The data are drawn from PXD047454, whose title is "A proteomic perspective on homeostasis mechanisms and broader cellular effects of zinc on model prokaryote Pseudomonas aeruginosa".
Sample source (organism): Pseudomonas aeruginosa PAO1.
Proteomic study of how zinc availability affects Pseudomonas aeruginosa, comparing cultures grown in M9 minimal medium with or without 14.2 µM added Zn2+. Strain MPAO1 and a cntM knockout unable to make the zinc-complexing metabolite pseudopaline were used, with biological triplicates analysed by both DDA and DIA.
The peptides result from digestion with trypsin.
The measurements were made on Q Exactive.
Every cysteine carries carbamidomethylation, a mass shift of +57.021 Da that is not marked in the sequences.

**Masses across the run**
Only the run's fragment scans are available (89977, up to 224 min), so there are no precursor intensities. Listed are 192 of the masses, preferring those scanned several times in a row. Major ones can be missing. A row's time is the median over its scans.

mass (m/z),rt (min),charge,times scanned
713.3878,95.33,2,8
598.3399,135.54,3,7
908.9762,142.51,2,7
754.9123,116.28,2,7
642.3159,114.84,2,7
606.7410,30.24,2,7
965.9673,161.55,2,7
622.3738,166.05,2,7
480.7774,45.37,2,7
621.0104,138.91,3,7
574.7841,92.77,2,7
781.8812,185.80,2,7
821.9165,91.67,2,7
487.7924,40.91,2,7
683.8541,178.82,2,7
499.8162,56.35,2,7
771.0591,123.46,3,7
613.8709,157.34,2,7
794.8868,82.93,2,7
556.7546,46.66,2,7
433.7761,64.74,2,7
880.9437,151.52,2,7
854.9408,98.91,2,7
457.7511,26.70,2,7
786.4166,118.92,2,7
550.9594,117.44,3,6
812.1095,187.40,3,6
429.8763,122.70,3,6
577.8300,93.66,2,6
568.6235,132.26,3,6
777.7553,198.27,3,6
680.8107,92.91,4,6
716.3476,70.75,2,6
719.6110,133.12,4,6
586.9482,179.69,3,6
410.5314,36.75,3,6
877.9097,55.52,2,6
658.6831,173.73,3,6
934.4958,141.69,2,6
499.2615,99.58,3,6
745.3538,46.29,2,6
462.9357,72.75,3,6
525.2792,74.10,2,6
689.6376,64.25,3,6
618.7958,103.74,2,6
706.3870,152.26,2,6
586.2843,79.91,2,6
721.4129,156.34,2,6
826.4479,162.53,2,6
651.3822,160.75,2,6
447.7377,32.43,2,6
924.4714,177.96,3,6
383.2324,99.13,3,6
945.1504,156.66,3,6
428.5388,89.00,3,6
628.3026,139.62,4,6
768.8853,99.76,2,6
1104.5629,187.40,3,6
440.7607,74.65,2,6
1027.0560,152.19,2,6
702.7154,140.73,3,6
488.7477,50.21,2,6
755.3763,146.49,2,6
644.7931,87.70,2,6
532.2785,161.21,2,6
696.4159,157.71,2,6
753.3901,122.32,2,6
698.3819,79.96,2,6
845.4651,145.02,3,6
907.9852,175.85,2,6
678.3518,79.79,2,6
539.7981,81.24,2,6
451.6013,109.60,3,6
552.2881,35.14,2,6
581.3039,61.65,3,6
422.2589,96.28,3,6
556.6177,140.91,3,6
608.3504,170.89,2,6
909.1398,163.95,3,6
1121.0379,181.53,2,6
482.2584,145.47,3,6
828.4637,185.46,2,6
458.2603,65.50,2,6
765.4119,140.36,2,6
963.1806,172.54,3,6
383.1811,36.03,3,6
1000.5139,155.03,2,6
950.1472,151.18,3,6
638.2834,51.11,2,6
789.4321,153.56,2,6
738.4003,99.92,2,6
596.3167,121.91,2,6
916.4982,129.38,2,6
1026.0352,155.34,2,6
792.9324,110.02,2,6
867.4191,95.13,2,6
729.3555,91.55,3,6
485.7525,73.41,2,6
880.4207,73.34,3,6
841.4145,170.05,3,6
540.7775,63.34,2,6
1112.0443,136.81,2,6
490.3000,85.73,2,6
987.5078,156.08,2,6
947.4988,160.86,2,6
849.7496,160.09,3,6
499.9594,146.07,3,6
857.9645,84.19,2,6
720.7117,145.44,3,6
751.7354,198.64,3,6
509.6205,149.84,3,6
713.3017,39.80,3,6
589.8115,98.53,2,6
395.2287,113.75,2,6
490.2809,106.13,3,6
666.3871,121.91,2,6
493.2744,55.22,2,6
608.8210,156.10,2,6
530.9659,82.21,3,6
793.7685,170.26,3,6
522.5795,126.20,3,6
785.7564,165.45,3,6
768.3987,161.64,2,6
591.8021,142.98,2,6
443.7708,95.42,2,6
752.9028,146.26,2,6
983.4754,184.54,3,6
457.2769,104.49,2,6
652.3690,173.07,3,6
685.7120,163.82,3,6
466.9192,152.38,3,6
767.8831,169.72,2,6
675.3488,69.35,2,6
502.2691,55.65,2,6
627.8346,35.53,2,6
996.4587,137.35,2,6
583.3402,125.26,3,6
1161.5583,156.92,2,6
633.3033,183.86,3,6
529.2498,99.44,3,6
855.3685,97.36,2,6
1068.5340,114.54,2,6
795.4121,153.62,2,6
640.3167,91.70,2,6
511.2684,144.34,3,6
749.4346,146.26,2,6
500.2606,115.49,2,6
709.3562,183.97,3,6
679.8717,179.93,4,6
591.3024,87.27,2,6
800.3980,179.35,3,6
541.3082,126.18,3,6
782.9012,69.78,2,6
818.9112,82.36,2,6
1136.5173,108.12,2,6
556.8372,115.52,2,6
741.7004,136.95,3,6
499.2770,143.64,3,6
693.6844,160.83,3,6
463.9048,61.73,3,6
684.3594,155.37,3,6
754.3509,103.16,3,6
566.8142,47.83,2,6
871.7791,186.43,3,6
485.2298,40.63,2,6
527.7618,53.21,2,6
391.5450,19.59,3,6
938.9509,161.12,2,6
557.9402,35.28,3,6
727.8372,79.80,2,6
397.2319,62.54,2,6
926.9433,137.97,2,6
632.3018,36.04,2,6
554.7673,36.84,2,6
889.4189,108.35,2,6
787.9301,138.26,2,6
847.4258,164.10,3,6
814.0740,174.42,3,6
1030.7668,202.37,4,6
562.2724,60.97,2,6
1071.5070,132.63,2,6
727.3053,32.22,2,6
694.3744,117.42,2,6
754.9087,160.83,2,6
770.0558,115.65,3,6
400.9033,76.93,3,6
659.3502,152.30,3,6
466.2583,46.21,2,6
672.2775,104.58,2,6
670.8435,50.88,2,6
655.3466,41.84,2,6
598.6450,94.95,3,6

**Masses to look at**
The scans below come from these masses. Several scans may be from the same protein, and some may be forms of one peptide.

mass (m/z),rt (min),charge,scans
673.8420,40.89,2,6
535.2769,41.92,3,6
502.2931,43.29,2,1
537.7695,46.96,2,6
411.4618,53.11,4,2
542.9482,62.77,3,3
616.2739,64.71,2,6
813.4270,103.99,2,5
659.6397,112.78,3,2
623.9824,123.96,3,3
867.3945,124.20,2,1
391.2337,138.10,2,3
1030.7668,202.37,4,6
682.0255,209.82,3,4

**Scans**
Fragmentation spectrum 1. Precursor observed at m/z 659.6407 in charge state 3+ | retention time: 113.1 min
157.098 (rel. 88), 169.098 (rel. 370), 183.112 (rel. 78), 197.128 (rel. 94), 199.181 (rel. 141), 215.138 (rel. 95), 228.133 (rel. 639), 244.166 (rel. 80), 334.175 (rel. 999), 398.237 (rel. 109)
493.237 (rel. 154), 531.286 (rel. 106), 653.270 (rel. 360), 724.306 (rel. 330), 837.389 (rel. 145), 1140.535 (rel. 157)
Labelled peaks: 493.237 [y5]; 653.270 [y6 +C]; 724.306 [y7 +A]; 837.389 [y8 +I]; 531.286 [b5]; 1140.535 [b10]
Best candidate: DKTSVTDYMVIACGSSSR
Confidence: very likely

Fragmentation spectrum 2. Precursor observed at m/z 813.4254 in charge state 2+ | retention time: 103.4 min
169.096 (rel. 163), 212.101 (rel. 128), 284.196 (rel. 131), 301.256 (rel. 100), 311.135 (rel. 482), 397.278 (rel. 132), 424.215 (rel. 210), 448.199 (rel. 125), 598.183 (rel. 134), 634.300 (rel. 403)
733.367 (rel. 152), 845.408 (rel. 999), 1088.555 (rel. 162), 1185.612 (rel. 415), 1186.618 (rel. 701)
Labelled peaks: 448.199 [y4]; 634.300 [y6 +SV]; 733.367 [y7 +V]; 1088.555 [y10 +NIQ]; 1185.612 [y11 +P]; 424.215 [b5-NH3]
Best candidate: VGLGNPNIQVSVEGDK
Confidence: very likely

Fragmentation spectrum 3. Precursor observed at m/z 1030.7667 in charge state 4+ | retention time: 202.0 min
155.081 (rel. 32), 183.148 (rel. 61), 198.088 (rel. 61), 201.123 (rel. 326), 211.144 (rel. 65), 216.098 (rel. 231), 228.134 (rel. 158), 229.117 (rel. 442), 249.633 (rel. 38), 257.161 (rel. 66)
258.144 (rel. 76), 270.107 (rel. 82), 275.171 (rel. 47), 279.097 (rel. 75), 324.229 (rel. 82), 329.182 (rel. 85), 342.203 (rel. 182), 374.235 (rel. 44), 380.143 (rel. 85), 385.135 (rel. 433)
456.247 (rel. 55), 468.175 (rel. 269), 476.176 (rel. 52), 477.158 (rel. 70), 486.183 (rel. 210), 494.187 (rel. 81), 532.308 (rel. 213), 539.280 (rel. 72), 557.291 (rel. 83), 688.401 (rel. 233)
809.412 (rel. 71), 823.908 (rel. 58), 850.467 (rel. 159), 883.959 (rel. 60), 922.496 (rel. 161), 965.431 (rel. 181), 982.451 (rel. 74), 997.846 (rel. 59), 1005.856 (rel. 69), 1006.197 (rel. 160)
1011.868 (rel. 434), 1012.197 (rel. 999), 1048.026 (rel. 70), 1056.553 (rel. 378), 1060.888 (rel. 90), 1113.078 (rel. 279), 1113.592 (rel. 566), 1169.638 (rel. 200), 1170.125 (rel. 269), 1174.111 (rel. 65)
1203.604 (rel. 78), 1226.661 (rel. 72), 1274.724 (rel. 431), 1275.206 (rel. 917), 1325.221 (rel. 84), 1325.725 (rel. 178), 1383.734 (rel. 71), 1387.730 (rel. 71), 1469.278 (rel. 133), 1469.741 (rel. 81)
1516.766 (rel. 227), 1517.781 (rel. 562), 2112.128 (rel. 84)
Labelled peaks: -
Best candidate: unassigned

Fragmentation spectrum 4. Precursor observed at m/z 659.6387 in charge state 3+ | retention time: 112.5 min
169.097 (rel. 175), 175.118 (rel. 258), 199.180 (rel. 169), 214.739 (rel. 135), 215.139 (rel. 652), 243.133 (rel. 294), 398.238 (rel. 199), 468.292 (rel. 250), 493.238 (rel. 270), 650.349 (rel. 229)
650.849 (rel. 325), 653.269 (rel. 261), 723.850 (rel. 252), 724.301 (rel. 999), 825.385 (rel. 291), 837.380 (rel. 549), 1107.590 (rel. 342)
Same precursor as scan 1. Shared peaks include scan 1's y5, y6, y7 and y8.
Labelled peaks: 175.118 [y1 +R]; 493.238 [y5]; 653.269 [y6 +C]; 724.301 [y7 +A]; 837.380 [y8 +I]
Best candidate: DKTSVTDYMVIACGSSSR
Confidence: very likely

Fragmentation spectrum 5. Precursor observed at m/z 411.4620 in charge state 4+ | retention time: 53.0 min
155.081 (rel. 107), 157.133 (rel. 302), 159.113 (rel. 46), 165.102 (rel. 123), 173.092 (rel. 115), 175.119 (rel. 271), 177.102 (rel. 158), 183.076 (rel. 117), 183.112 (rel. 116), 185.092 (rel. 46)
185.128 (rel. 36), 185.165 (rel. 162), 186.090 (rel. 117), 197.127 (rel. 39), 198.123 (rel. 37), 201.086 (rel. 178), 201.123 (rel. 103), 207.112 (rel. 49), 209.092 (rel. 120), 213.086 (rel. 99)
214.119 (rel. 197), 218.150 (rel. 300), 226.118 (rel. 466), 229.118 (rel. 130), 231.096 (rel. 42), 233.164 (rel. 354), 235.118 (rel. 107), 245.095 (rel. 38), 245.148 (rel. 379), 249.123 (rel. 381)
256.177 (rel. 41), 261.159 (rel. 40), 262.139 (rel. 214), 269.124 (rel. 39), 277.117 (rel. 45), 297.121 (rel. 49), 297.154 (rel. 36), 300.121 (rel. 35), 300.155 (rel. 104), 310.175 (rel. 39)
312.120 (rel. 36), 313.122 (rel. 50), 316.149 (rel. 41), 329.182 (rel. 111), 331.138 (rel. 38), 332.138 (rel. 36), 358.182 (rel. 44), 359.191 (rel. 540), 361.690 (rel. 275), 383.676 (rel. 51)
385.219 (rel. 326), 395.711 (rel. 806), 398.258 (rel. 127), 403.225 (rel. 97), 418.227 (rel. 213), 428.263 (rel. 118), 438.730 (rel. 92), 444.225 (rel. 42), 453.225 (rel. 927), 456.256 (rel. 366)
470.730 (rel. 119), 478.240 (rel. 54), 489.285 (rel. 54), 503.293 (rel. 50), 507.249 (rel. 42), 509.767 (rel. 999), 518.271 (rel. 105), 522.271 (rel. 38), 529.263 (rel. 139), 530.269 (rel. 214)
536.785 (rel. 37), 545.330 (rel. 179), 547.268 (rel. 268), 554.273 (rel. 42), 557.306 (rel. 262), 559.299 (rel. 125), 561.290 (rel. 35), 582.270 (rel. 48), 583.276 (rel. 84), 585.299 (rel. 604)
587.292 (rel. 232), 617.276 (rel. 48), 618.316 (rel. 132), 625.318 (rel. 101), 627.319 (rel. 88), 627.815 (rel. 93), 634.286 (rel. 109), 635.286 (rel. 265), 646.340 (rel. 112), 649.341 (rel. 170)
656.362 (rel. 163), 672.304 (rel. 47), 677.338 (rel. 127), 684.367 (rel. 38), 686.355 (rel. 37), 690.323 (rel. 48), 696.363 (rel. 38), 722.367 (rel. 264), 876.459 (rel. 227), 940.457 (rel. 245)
Labelled peaks: 262.139 [y2 +DK]; 359.191 [y3 +P]; 583.276 [y5 +SH]; 696.363 [y6 +L]; 940.457 [y8 +PM[Oxidation]]; 470.730 [y8^2]; 627.319 [y11^2 +ANK]; 261.159 [b2 +IF]; 478.240 [y4-H2O]; 876.459 [y8-CH4SO]; 438.730 [y8-CH4SO^2]; 618.316 [y11-H2O^2]; 686.355 [b6-NH3]; 522.271 [b9-NH3^2]; 233.164 [a2]; 627.815 [y11^2 M+1]
Best candidate: IFEANKPM[Oxidation]LSHPDK
Confidence: very likely
Another precursor seems to contribute: RVEAEVEAEAK, charge 3, m/z 410.88; its peaks: 218.150 [y2]; 256.177 [b2]; 385.219 [b3]; 418.227 [y4]; 456.256 [b4]; 547.268 [y5]; 585.299 [b5]; 646.340 [y6]; 684.367 [b6]

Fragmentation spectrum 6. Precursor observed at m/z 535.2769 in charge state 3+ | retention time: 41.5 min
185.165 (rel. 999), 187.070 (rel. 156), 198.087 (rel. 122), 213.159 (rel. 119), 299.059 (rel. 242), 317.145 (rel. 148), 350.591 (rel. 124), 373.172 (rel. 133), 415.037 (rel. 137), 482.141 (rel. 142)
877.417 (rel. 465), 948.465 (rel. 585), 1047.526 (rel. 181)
Labelled peaks: 877.417 [y7]; 948.465 [y8 +A]; 1047.526 [y9 +V]; 213.159 [b2 +VI]; 185.165 [a2]; 187.070 [int GE]; 373.172 [int SGEV]
Best candidate: VIASGEVASQEEKEK
Confidence: very likely

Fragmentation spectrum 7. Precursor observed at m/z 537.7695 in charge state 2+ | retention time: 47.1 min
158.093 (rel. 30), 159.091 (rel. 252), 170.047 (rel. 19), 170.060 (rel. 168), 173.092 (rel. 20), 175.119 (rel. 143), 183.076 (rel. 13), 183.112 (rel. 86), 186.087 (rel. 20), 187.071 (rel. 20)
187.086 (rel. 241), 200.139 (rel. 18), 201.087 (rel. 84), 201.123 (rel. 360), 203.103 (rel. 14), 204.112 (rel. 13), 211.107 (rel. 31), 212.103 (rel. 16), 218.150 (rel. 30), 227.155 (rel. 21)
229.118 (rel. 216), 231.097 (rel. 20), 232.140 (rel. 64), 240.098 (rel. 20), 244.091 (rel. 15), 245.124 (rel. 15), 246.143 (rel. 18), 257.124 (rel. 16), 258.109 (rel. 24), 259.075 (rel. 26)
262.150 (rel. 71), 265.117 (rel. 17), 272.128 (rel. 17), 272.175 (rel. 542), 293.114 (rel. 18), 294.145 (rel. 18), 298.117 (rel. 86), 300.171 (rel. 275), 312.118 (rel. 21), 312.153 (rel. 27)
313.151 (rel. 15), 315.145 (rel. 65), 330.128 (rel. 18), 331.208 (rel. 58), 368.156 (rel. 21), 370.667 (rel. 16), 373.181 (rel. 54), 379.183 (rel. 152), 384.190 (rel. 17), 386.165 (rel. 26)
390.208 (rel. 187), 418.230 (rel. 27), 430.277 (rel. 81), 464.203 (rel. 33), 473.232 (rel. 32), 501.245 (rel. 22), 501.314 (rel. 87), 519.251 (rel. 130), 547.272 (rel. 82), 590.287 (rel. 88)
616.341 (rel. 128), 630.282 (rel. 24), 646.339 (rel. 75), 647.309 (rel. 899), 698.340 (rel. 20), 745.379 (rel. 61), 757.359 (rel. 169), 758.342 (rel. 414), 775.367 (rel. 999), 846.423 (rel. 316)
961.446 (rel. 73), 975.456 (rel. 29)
Labelled peaks: 175.119 [y1 +R]; 262.150 [y2 +S]; 390.208 [y3 +Q]; 519.251 [y4 +E]; 590.287 [y5 +A]; 647.309 [y6 +G]; 775.367 [y7 +Q]; 961.446 [y8 +W]; 300.171 [b2 +LW]; 158.093 [y1-NH3]; 245.124 [y2-NH3]; 373.181 [y3-NH3]; 501.245 [y4-H2O]; 630.282 [y6-NH3]; 757.359 [y7-H2O]; 758.342 [y7-NH3]; 379.183 [y7-H2O^2]; 272.175 [a2]; 173.092 [int AE-CO]; 183.076 [int AE-H2O]; 186.087 [int QG]; 201.087 [int AE]; 240.098 [int EQ-H2O]; 257.124 [int QGA]; 258.109 [int EQ]; 315.145 [int WQ]; 386.165 [int QGAE]; 159.091 [W immonium]
Best candidate: LWQGAEQSR
Confidence: near certain

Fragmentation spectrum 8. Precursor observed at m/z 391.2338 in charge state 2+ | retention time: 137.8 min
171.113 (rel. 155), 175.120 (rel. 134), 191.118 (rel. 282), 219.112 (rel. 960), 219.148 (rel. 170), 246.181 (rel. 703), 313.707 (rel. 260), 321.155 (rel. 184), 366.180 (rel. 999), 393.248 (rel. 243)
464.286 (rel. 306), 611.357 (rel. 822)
Labelled peaks: 246.181 [y2 +VK]; 393.248 [y3 +F]; 464.286 [y4 +A]; 611.357 [y5 +F]; 171.113 [b2 +GI]; 191.118 [int FA-CO]; 219.112 [int FA]; 366.180 [int FAF]
Best candidate: GIFAFVK
Confidence: near certain

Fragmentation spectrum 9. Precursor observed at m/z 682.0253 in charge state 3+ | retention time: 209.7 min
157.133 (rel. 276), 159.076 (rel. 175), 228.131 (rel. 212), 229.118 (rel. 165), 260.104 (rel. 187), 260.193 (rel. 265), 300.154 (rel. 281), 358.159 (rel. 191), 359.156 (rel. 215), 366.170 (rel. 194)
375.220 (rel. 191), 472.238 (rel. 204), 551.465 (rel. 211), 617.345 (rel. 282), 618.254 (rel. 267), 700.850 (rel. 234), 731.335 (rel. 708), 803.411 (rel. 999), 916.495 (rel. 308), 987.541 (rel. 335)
Labelled peaks: 260.193 [y2 +LK]; 375.220 [y3 +D]; 617.345 [y5 +LE]; 803.411 [y7 +DA]; 916.495 [y8 +I]; 987.541 [y9 +A]; 260.104 [b2 +MQ]; 618.254 [b5 +TEQ]; 731.335 [b6 +L]; 228.131 [int VQ]; 229.118 [int ID]; 300.154 [int AID]; 358.159 [int LED]; 359.156 [int QTE]; 472.238 [int TEQL]
Best candidate: MQTEQLVQVAIDALEDLK
Confidence: near certain

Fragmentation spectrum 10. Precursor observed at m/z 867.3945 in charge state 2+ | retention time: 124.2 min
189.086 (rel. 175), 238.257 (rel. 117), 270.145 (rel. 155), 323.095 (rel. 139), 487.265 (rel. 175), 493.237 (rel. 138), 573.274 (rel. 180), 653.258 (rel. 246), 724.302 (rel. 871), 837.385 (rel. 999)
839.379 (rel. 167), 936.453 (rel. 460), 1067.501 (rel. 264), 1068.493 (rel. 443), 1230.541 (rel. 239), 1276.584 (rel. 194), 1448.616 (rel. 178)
Compared with scan 4, the neutral mass is about 243.12 Da lighter. Shared peaks include scan 4's y5, y6, y7 and y8.
Labelled peaks: 493.237 [y5]; 653.258 [y6 +C]; 724.302 [y7 +A]; 837.385 [y8 +I]; 936.453 [y9 +V]; 1067.501 [y10 +M]; 1230.541 [y11 +Y]; 189.086 [b2 +TS]; 270.145 [b3-H2O]
Best candidate: TSVTDYMVIACGSSSR
Confidence: near certain

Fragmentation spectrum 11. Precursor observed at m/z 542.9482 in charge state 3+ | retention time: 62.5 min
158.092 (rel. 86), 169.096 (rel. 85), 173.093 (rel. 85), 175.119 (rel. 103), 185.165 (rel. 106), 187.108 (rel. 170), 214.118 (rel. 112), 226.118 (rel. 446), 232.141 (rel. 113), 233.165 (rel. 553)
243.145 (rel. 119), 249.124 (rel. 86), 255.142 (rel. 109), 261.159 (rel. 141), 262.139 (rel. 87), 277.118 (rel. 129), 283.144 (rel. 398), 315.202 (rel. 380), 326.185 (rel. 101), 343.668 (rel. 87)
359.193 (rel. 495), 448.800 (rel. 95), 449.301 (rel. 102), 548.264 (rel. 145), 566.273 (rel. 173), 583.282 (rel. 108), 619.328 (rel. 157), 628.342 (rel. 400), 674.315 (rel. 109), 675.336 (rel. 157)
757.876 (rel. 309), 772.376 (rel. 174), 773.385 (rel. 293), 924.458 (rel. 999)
Against scan 5, this peptide measures about 16.00 Da lighter. Shared peaks include that scan's b2, y2, y3 and y5. Shifted by that mass: that scan's y8 to 924.458.
Labelled peaks: 262.139 [y2 +DK]; 359.193 [y3 +P]; 583.282 [y5 +SH]; 924.458 [y8 +PML]; 261.159 [b2 +IF]; 233.165 [a2]; 243.145 [int NK]; 249.124 [int FE-CO]; 277.118 [int FE]; 566.273 [int PMLSH]
Best candidate: IFEANKPMLSHPDK
Confidence: very likely

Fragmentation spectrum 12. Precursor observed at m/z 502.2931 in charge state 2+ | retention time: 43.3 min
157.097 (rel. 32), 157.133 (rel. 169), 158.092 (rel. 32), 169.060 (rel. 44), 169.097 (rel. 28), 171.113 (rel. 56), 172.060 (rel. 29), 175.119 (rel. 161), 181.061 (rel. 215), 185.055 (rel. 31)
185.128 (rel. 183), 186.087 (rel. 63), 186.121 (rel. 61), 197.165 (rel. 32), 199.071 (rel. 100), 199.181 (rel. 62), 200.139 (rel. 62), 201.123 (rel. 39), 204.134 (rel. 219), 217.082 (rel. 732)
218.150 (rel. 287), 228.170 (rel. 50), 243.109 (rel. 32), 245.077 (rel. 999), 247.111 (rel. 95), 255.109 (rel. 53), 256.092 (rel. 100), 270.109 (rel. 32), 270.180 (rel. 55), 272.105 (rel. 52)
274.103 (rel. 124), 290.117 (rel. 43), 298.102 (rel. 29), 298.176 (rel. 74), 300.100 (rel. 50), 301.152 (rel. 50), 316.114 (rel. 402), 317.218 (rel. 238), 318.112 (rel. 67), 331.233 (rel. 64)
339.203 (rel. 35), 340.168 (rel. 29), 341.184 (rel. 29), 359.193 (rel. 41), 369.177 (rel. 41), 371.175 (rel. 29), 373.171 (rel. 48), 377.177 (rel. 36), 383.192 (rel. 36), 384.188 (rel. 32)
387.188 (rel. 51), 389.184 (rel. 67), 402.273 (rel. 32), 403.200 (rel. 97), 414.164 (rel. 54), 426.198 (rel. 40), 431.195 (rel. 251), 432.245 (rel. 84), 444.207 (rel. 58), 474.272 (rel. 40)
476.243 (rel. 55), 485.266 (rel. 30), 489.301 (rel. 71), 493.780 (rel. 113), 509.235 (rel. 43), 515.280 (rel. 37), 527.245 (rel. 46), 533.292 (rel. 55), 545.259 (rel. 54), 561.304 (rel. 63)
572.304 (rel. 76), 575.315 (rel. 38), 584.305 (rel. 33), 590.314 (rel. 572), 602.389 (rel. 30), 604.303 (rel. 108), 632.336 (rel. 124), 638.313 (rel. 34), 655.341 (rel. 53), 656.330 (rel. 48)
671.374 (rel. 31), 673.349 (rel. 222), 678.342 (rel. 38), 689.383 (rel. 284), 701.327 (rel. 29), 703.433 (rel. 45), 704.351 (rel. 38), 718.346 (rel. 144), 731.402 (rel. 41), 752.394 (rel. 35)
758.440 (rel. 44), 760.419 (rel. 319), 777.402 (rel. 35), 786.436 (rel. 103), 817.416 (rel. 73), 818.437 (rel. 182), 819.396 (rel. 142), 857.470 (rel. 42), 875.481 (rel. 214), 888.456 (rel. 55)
Labelled peaks: 218.150 [y2 +AK]; 331.233 [y3 +I]; 402.273 [y4 +A]; 489.301 [y5 +S]; 602.389 [y6 +L]; 703.433 [y7 +T]; 875.481 [y9 +GD]; 186.121 [b2 +KG]; 301.152 [b3 +D]; 515.280 [b5 +TL]; 673.349 [b7 +SA]; 786.436 [b8 +I]; 857.470 [b9 +A]; 200.139 [y2-H2O]; 201.123 [y2-NH3]; 169.097 [b2-NH3]; 384.188 [b4-H2O]; 584.305 [b6-H2O]; 655.341 [b7-H2O]; 656.330 [b7-NH3]; 758.440 [a8]; 493.780 [prec-NH3^2]
Best candidate: KGDTLSAIAK
Confidence: near certain
Another precursor seems to contribute: DEAVGTDLGK, charge 2, m/z 502.75; its peaks: 204.134 [y2]; 245.077 [b2]; 316.114 [b3]; 317.218 [y3]; 432.245 [y4]; 533.292 [y5]; 590.314 [y6]; 689.383 [y7]; 760.419 [y8]

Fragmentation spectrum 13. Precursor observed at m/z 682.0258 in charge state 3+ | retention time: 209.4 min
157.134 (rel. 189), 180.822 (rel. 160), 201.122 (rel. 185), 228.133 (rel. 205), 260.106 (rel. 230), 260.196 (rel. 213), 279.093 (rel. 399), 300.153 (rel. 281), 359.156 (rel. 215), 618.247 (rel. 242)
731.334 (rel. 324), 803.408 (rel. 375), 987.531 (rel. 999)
The same precursor as scan 9 and at about the same time. The peaks in common include that scan's b2, b5, b6, y2, y7 and y9.
Labelled peaks: 260.196 [y2 +LK]; 803.408 [y7]; 987.531 [y9 +AI]; 260.106 [b2 +MQ]; 618.247 [b5 +TEQ]; 731.334 [b6 +L]; 228.133 [int VQ]; 300.153 [int AID]; 359.156 [int QTE]
Best candidate: MQTEQLVQVAIDALEDLK
Confidence: very likely

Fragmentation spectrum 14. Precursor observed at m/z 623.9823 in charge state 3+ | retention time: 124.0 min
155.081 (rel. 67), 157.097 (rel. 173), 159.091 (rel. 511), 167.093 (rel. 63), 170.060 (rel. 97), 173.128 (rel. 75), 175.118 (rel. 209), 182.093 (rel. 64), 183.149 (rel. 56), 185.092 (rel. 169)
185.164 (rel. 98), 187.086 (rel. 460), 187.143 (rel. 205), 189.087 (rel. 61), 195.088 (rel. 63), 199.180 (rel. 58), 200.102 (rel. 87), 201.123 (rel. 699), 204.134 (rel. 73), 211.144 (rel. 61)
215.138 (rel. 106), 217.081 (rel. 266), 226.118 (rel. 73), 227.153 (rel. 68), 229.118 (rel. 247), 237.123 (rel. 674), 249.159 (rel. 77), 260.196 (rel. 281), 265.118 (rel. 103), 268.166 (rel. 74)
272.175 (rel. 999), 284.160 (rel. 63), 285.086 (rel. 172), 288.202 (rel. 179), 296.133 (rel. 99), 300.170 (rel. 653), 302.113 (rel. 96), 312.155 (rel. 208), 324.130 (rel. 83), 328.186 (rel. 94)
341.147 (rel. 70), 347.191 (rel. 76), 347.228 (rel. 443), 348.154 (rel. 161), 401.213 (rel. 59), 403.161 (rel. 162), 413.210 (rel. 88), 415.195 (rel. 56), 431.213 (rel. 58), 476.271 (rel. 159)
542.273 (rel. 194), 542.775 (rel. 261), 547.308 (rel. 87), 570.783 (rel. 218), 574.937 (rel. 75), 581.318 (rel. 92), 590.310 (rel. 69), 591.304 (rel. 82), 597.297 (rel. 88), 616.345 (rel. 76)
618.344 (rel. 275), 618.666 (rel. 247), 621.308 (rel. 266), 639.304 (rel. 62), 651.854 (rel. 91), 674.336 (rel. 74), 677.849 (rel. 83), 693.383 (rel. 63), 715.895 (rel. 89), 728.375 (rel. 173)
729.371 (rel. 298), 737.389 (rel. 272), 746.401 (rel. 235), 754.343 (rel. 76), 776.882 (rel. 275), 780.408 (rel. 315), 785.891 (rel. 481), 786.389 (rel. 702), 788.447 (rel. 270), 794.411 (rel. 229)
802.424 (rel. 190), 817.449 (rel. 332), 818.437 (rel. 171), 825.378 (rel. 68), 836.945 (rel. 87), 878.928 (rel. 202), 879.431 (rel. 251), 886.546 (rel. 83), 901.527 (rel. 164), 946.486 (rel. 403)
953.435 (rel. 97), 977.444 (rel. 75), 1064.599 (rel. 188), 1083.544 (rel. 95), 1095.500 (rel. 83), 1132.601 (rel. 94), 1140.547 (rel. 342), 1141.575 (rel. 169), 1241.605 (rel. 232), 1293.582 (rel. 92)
Labelled peaks: 260.196 [y2 +LK]; 347.228 [y3 +S]; 476.271 [y4 +E]; 547.308 [y5 +A]; 618.344 [y6 +A]; 746.401 [y7 +Q]; 817.449 [y8 +A]; 946.486 [y9 +E]; 1083.544 [y10 +H]; 542.273 [y10^2]; 1140.547 [y11 +G]; 570.783 [y11^2]; 1241.605 [y12 +T]; 621.308 [y12^2]; 677.849 [y13^2 +L]; 728.375 [y14^2 +T]; 785.891 [y15^2 +D]; 878.928 [y16^2 +W]; 300.170 [b2 +LW]; 415.195 [b3 +D]; 729.371 [y7-NH3]; 776.882 [y15-H2O^2]; 272.175 [a2]; 296.133 [int TGH]; 324.130 [int GHE]; 403.161 [int WDT]; 431.213 [int DTLT]; 159.091 [W immonium]; 542.775 [y10^2 M+1]; 786.389 [y15^2 M+1]; 879.431 [y16^2 M+1]
Best candidate: LWDTLTGHEAQAAESLK
Confidence: near certain

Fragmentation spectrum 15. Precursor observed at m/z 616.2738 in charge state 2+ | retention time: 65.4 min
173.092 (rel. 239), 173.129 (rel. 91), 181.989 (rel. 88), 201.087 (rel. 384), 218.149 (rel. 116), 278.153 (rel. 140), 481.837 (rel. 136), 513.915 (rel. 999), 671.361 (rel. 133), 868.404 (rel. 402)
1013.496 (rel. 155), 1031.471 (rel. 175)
Labelled peaks: 278.153 [y2 +MK]; 868.404 [y8]; 1031.471 [y9 +Y]; 201.087 [b2 +AE]; 173.092 [a2]
Best candidate: AEYGNANAYMK
Confidence: very likely

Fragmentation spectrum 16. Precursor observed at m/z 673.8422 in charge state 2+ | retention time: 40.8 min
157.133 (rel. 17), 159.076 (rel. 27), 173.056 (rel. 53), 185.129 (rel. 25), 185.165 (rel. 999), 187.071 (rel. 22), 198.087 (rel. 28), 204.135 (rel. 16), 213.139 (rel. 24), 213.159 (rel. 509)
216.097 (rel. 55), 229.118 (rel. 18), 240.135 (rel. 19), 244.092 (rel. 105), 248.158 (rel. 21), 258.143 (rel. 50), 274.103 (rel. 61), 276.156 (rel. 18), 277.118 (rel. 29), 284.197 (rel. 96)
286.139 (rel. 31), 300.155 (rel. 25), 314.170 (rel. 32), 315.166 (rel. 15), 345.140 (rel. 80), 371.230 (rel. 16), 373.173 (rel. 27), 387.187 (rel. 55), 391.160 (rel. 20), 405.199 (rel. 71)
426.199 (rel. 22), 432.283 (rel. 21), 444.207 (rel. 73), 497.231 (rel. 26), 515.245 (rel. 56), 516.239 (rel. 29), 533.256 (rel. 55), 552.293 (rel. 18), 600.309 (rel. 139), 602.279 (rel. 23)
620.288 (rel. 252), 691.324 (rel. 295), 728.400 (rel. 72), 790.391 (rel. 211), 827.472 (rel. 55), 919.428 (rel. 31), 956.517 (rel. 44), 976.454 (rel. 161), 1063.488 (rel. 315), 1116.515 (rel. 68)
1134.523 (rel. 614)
Compared with scan 6, this peptide measures about 257.14 Da lighter. The peaks in common include that scan's b2. Moved by the same mass: that scan's y7 to 620.288 (y5 here), y8 to 691.324 (y6 here), y9 to 790.391 (y7 here).
Labelled peaks: 276.156 [y2 +EK]; 405.199 [y3 +E]; 533.256 [y4 +Q]; 620.288 [y5 +S]; 691.324 [y6 +A]; 790.391 [y7 +V]; 919.428 [y8 +E]; 976.454 [y9 +G]; 1063.488 [y10 +S]; 1134.523 [y11 +A]; 213.159 [b2 +VI]; 284.197 [b3 +A]; 371.230 [b4 +S]; 258.143 [y2-H2O]; 387.187 [y3-H2O]; 515.245 [y4-H2O]; 602.279 [y5-H2O]; 1116.515 [y11-H2O]; 185.165 [a2]; 157.133 [int IA-CO]; 159.076 [int AS]; 185.129 [int IA]; 187.071 [int GE]; 198.087 [int SQ-H2O]; 216.097 [int SQ]; 229.118 [int EV]; 274.103 [int SGE]; 286.139 [int GEV]; 300.155 [int EVA]; 345.140 [int SQE]; 373.173 [int SGEV]
Best candidate: VIASGEVASQEEK
Confidence: near certain

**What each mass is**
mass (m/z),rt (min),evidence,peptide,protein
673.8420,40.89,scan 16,VIASGEVASQEEK,Potassium binding protein Kbp (Q9HU11)
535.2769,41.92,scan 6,VIASGEVASQEEKEK,Potassium binding protein Kbp (Q9HU11)
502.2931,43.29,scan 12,KGDTLSAIAK,Potassium binding protein Kbp (Q9HU11)
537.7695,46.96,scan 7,LWQGAEQSR,rsfS
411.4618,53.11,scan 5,IFEANKPM[Oxidation]LSHPDK,Potassium binding protein Kbp (Q9HU11)
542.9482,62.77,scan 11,IFEANKPMLSHPDK,Potassium binding protein Kbp (Q9HU11)
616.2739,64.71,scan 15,AEYGNANAYMK,Potassium binding protein Kbp (Q9HU11)
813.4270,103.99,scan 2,VGLGNPNIQVSVEGDK,Potassium binding protein Kbp (Q9HU11)
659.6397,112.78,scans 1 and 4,DKTSVTDYMVIACGSSSR,rsfS
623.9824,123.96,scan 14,LWDTLTGHEAQAAESLK,Potassium binding protein Kbp (Q9HU11)
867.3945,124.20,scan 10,TSVTDYMVIACGSSSR,rsfS
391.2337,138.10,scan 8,GIFAFVK,Potassium binding protein Kbp (Q9HU11)
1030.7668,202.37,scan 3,unknown,-
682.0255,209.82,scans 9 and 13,MQTEQLVQVAIDALEDLK,rsfS

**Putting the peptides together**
- Scans 1, 4, 7, 9, 10 and 13: 4 peptides of Ribosomal silencing factor RsfS (rsfS, Q02SH2). These scans cover residues 1-18, 29-46 and 103-111 of its 118 residues.
- Scans 2, 5, 6, 8, 11, 12, 14, 15 and 16: 8 peptides of Potassium binding protein Kbp (PA5178, Q9HU11). These scans cover residues 2-8, 14-30, 36-66 and 100-134 of its 145 residues.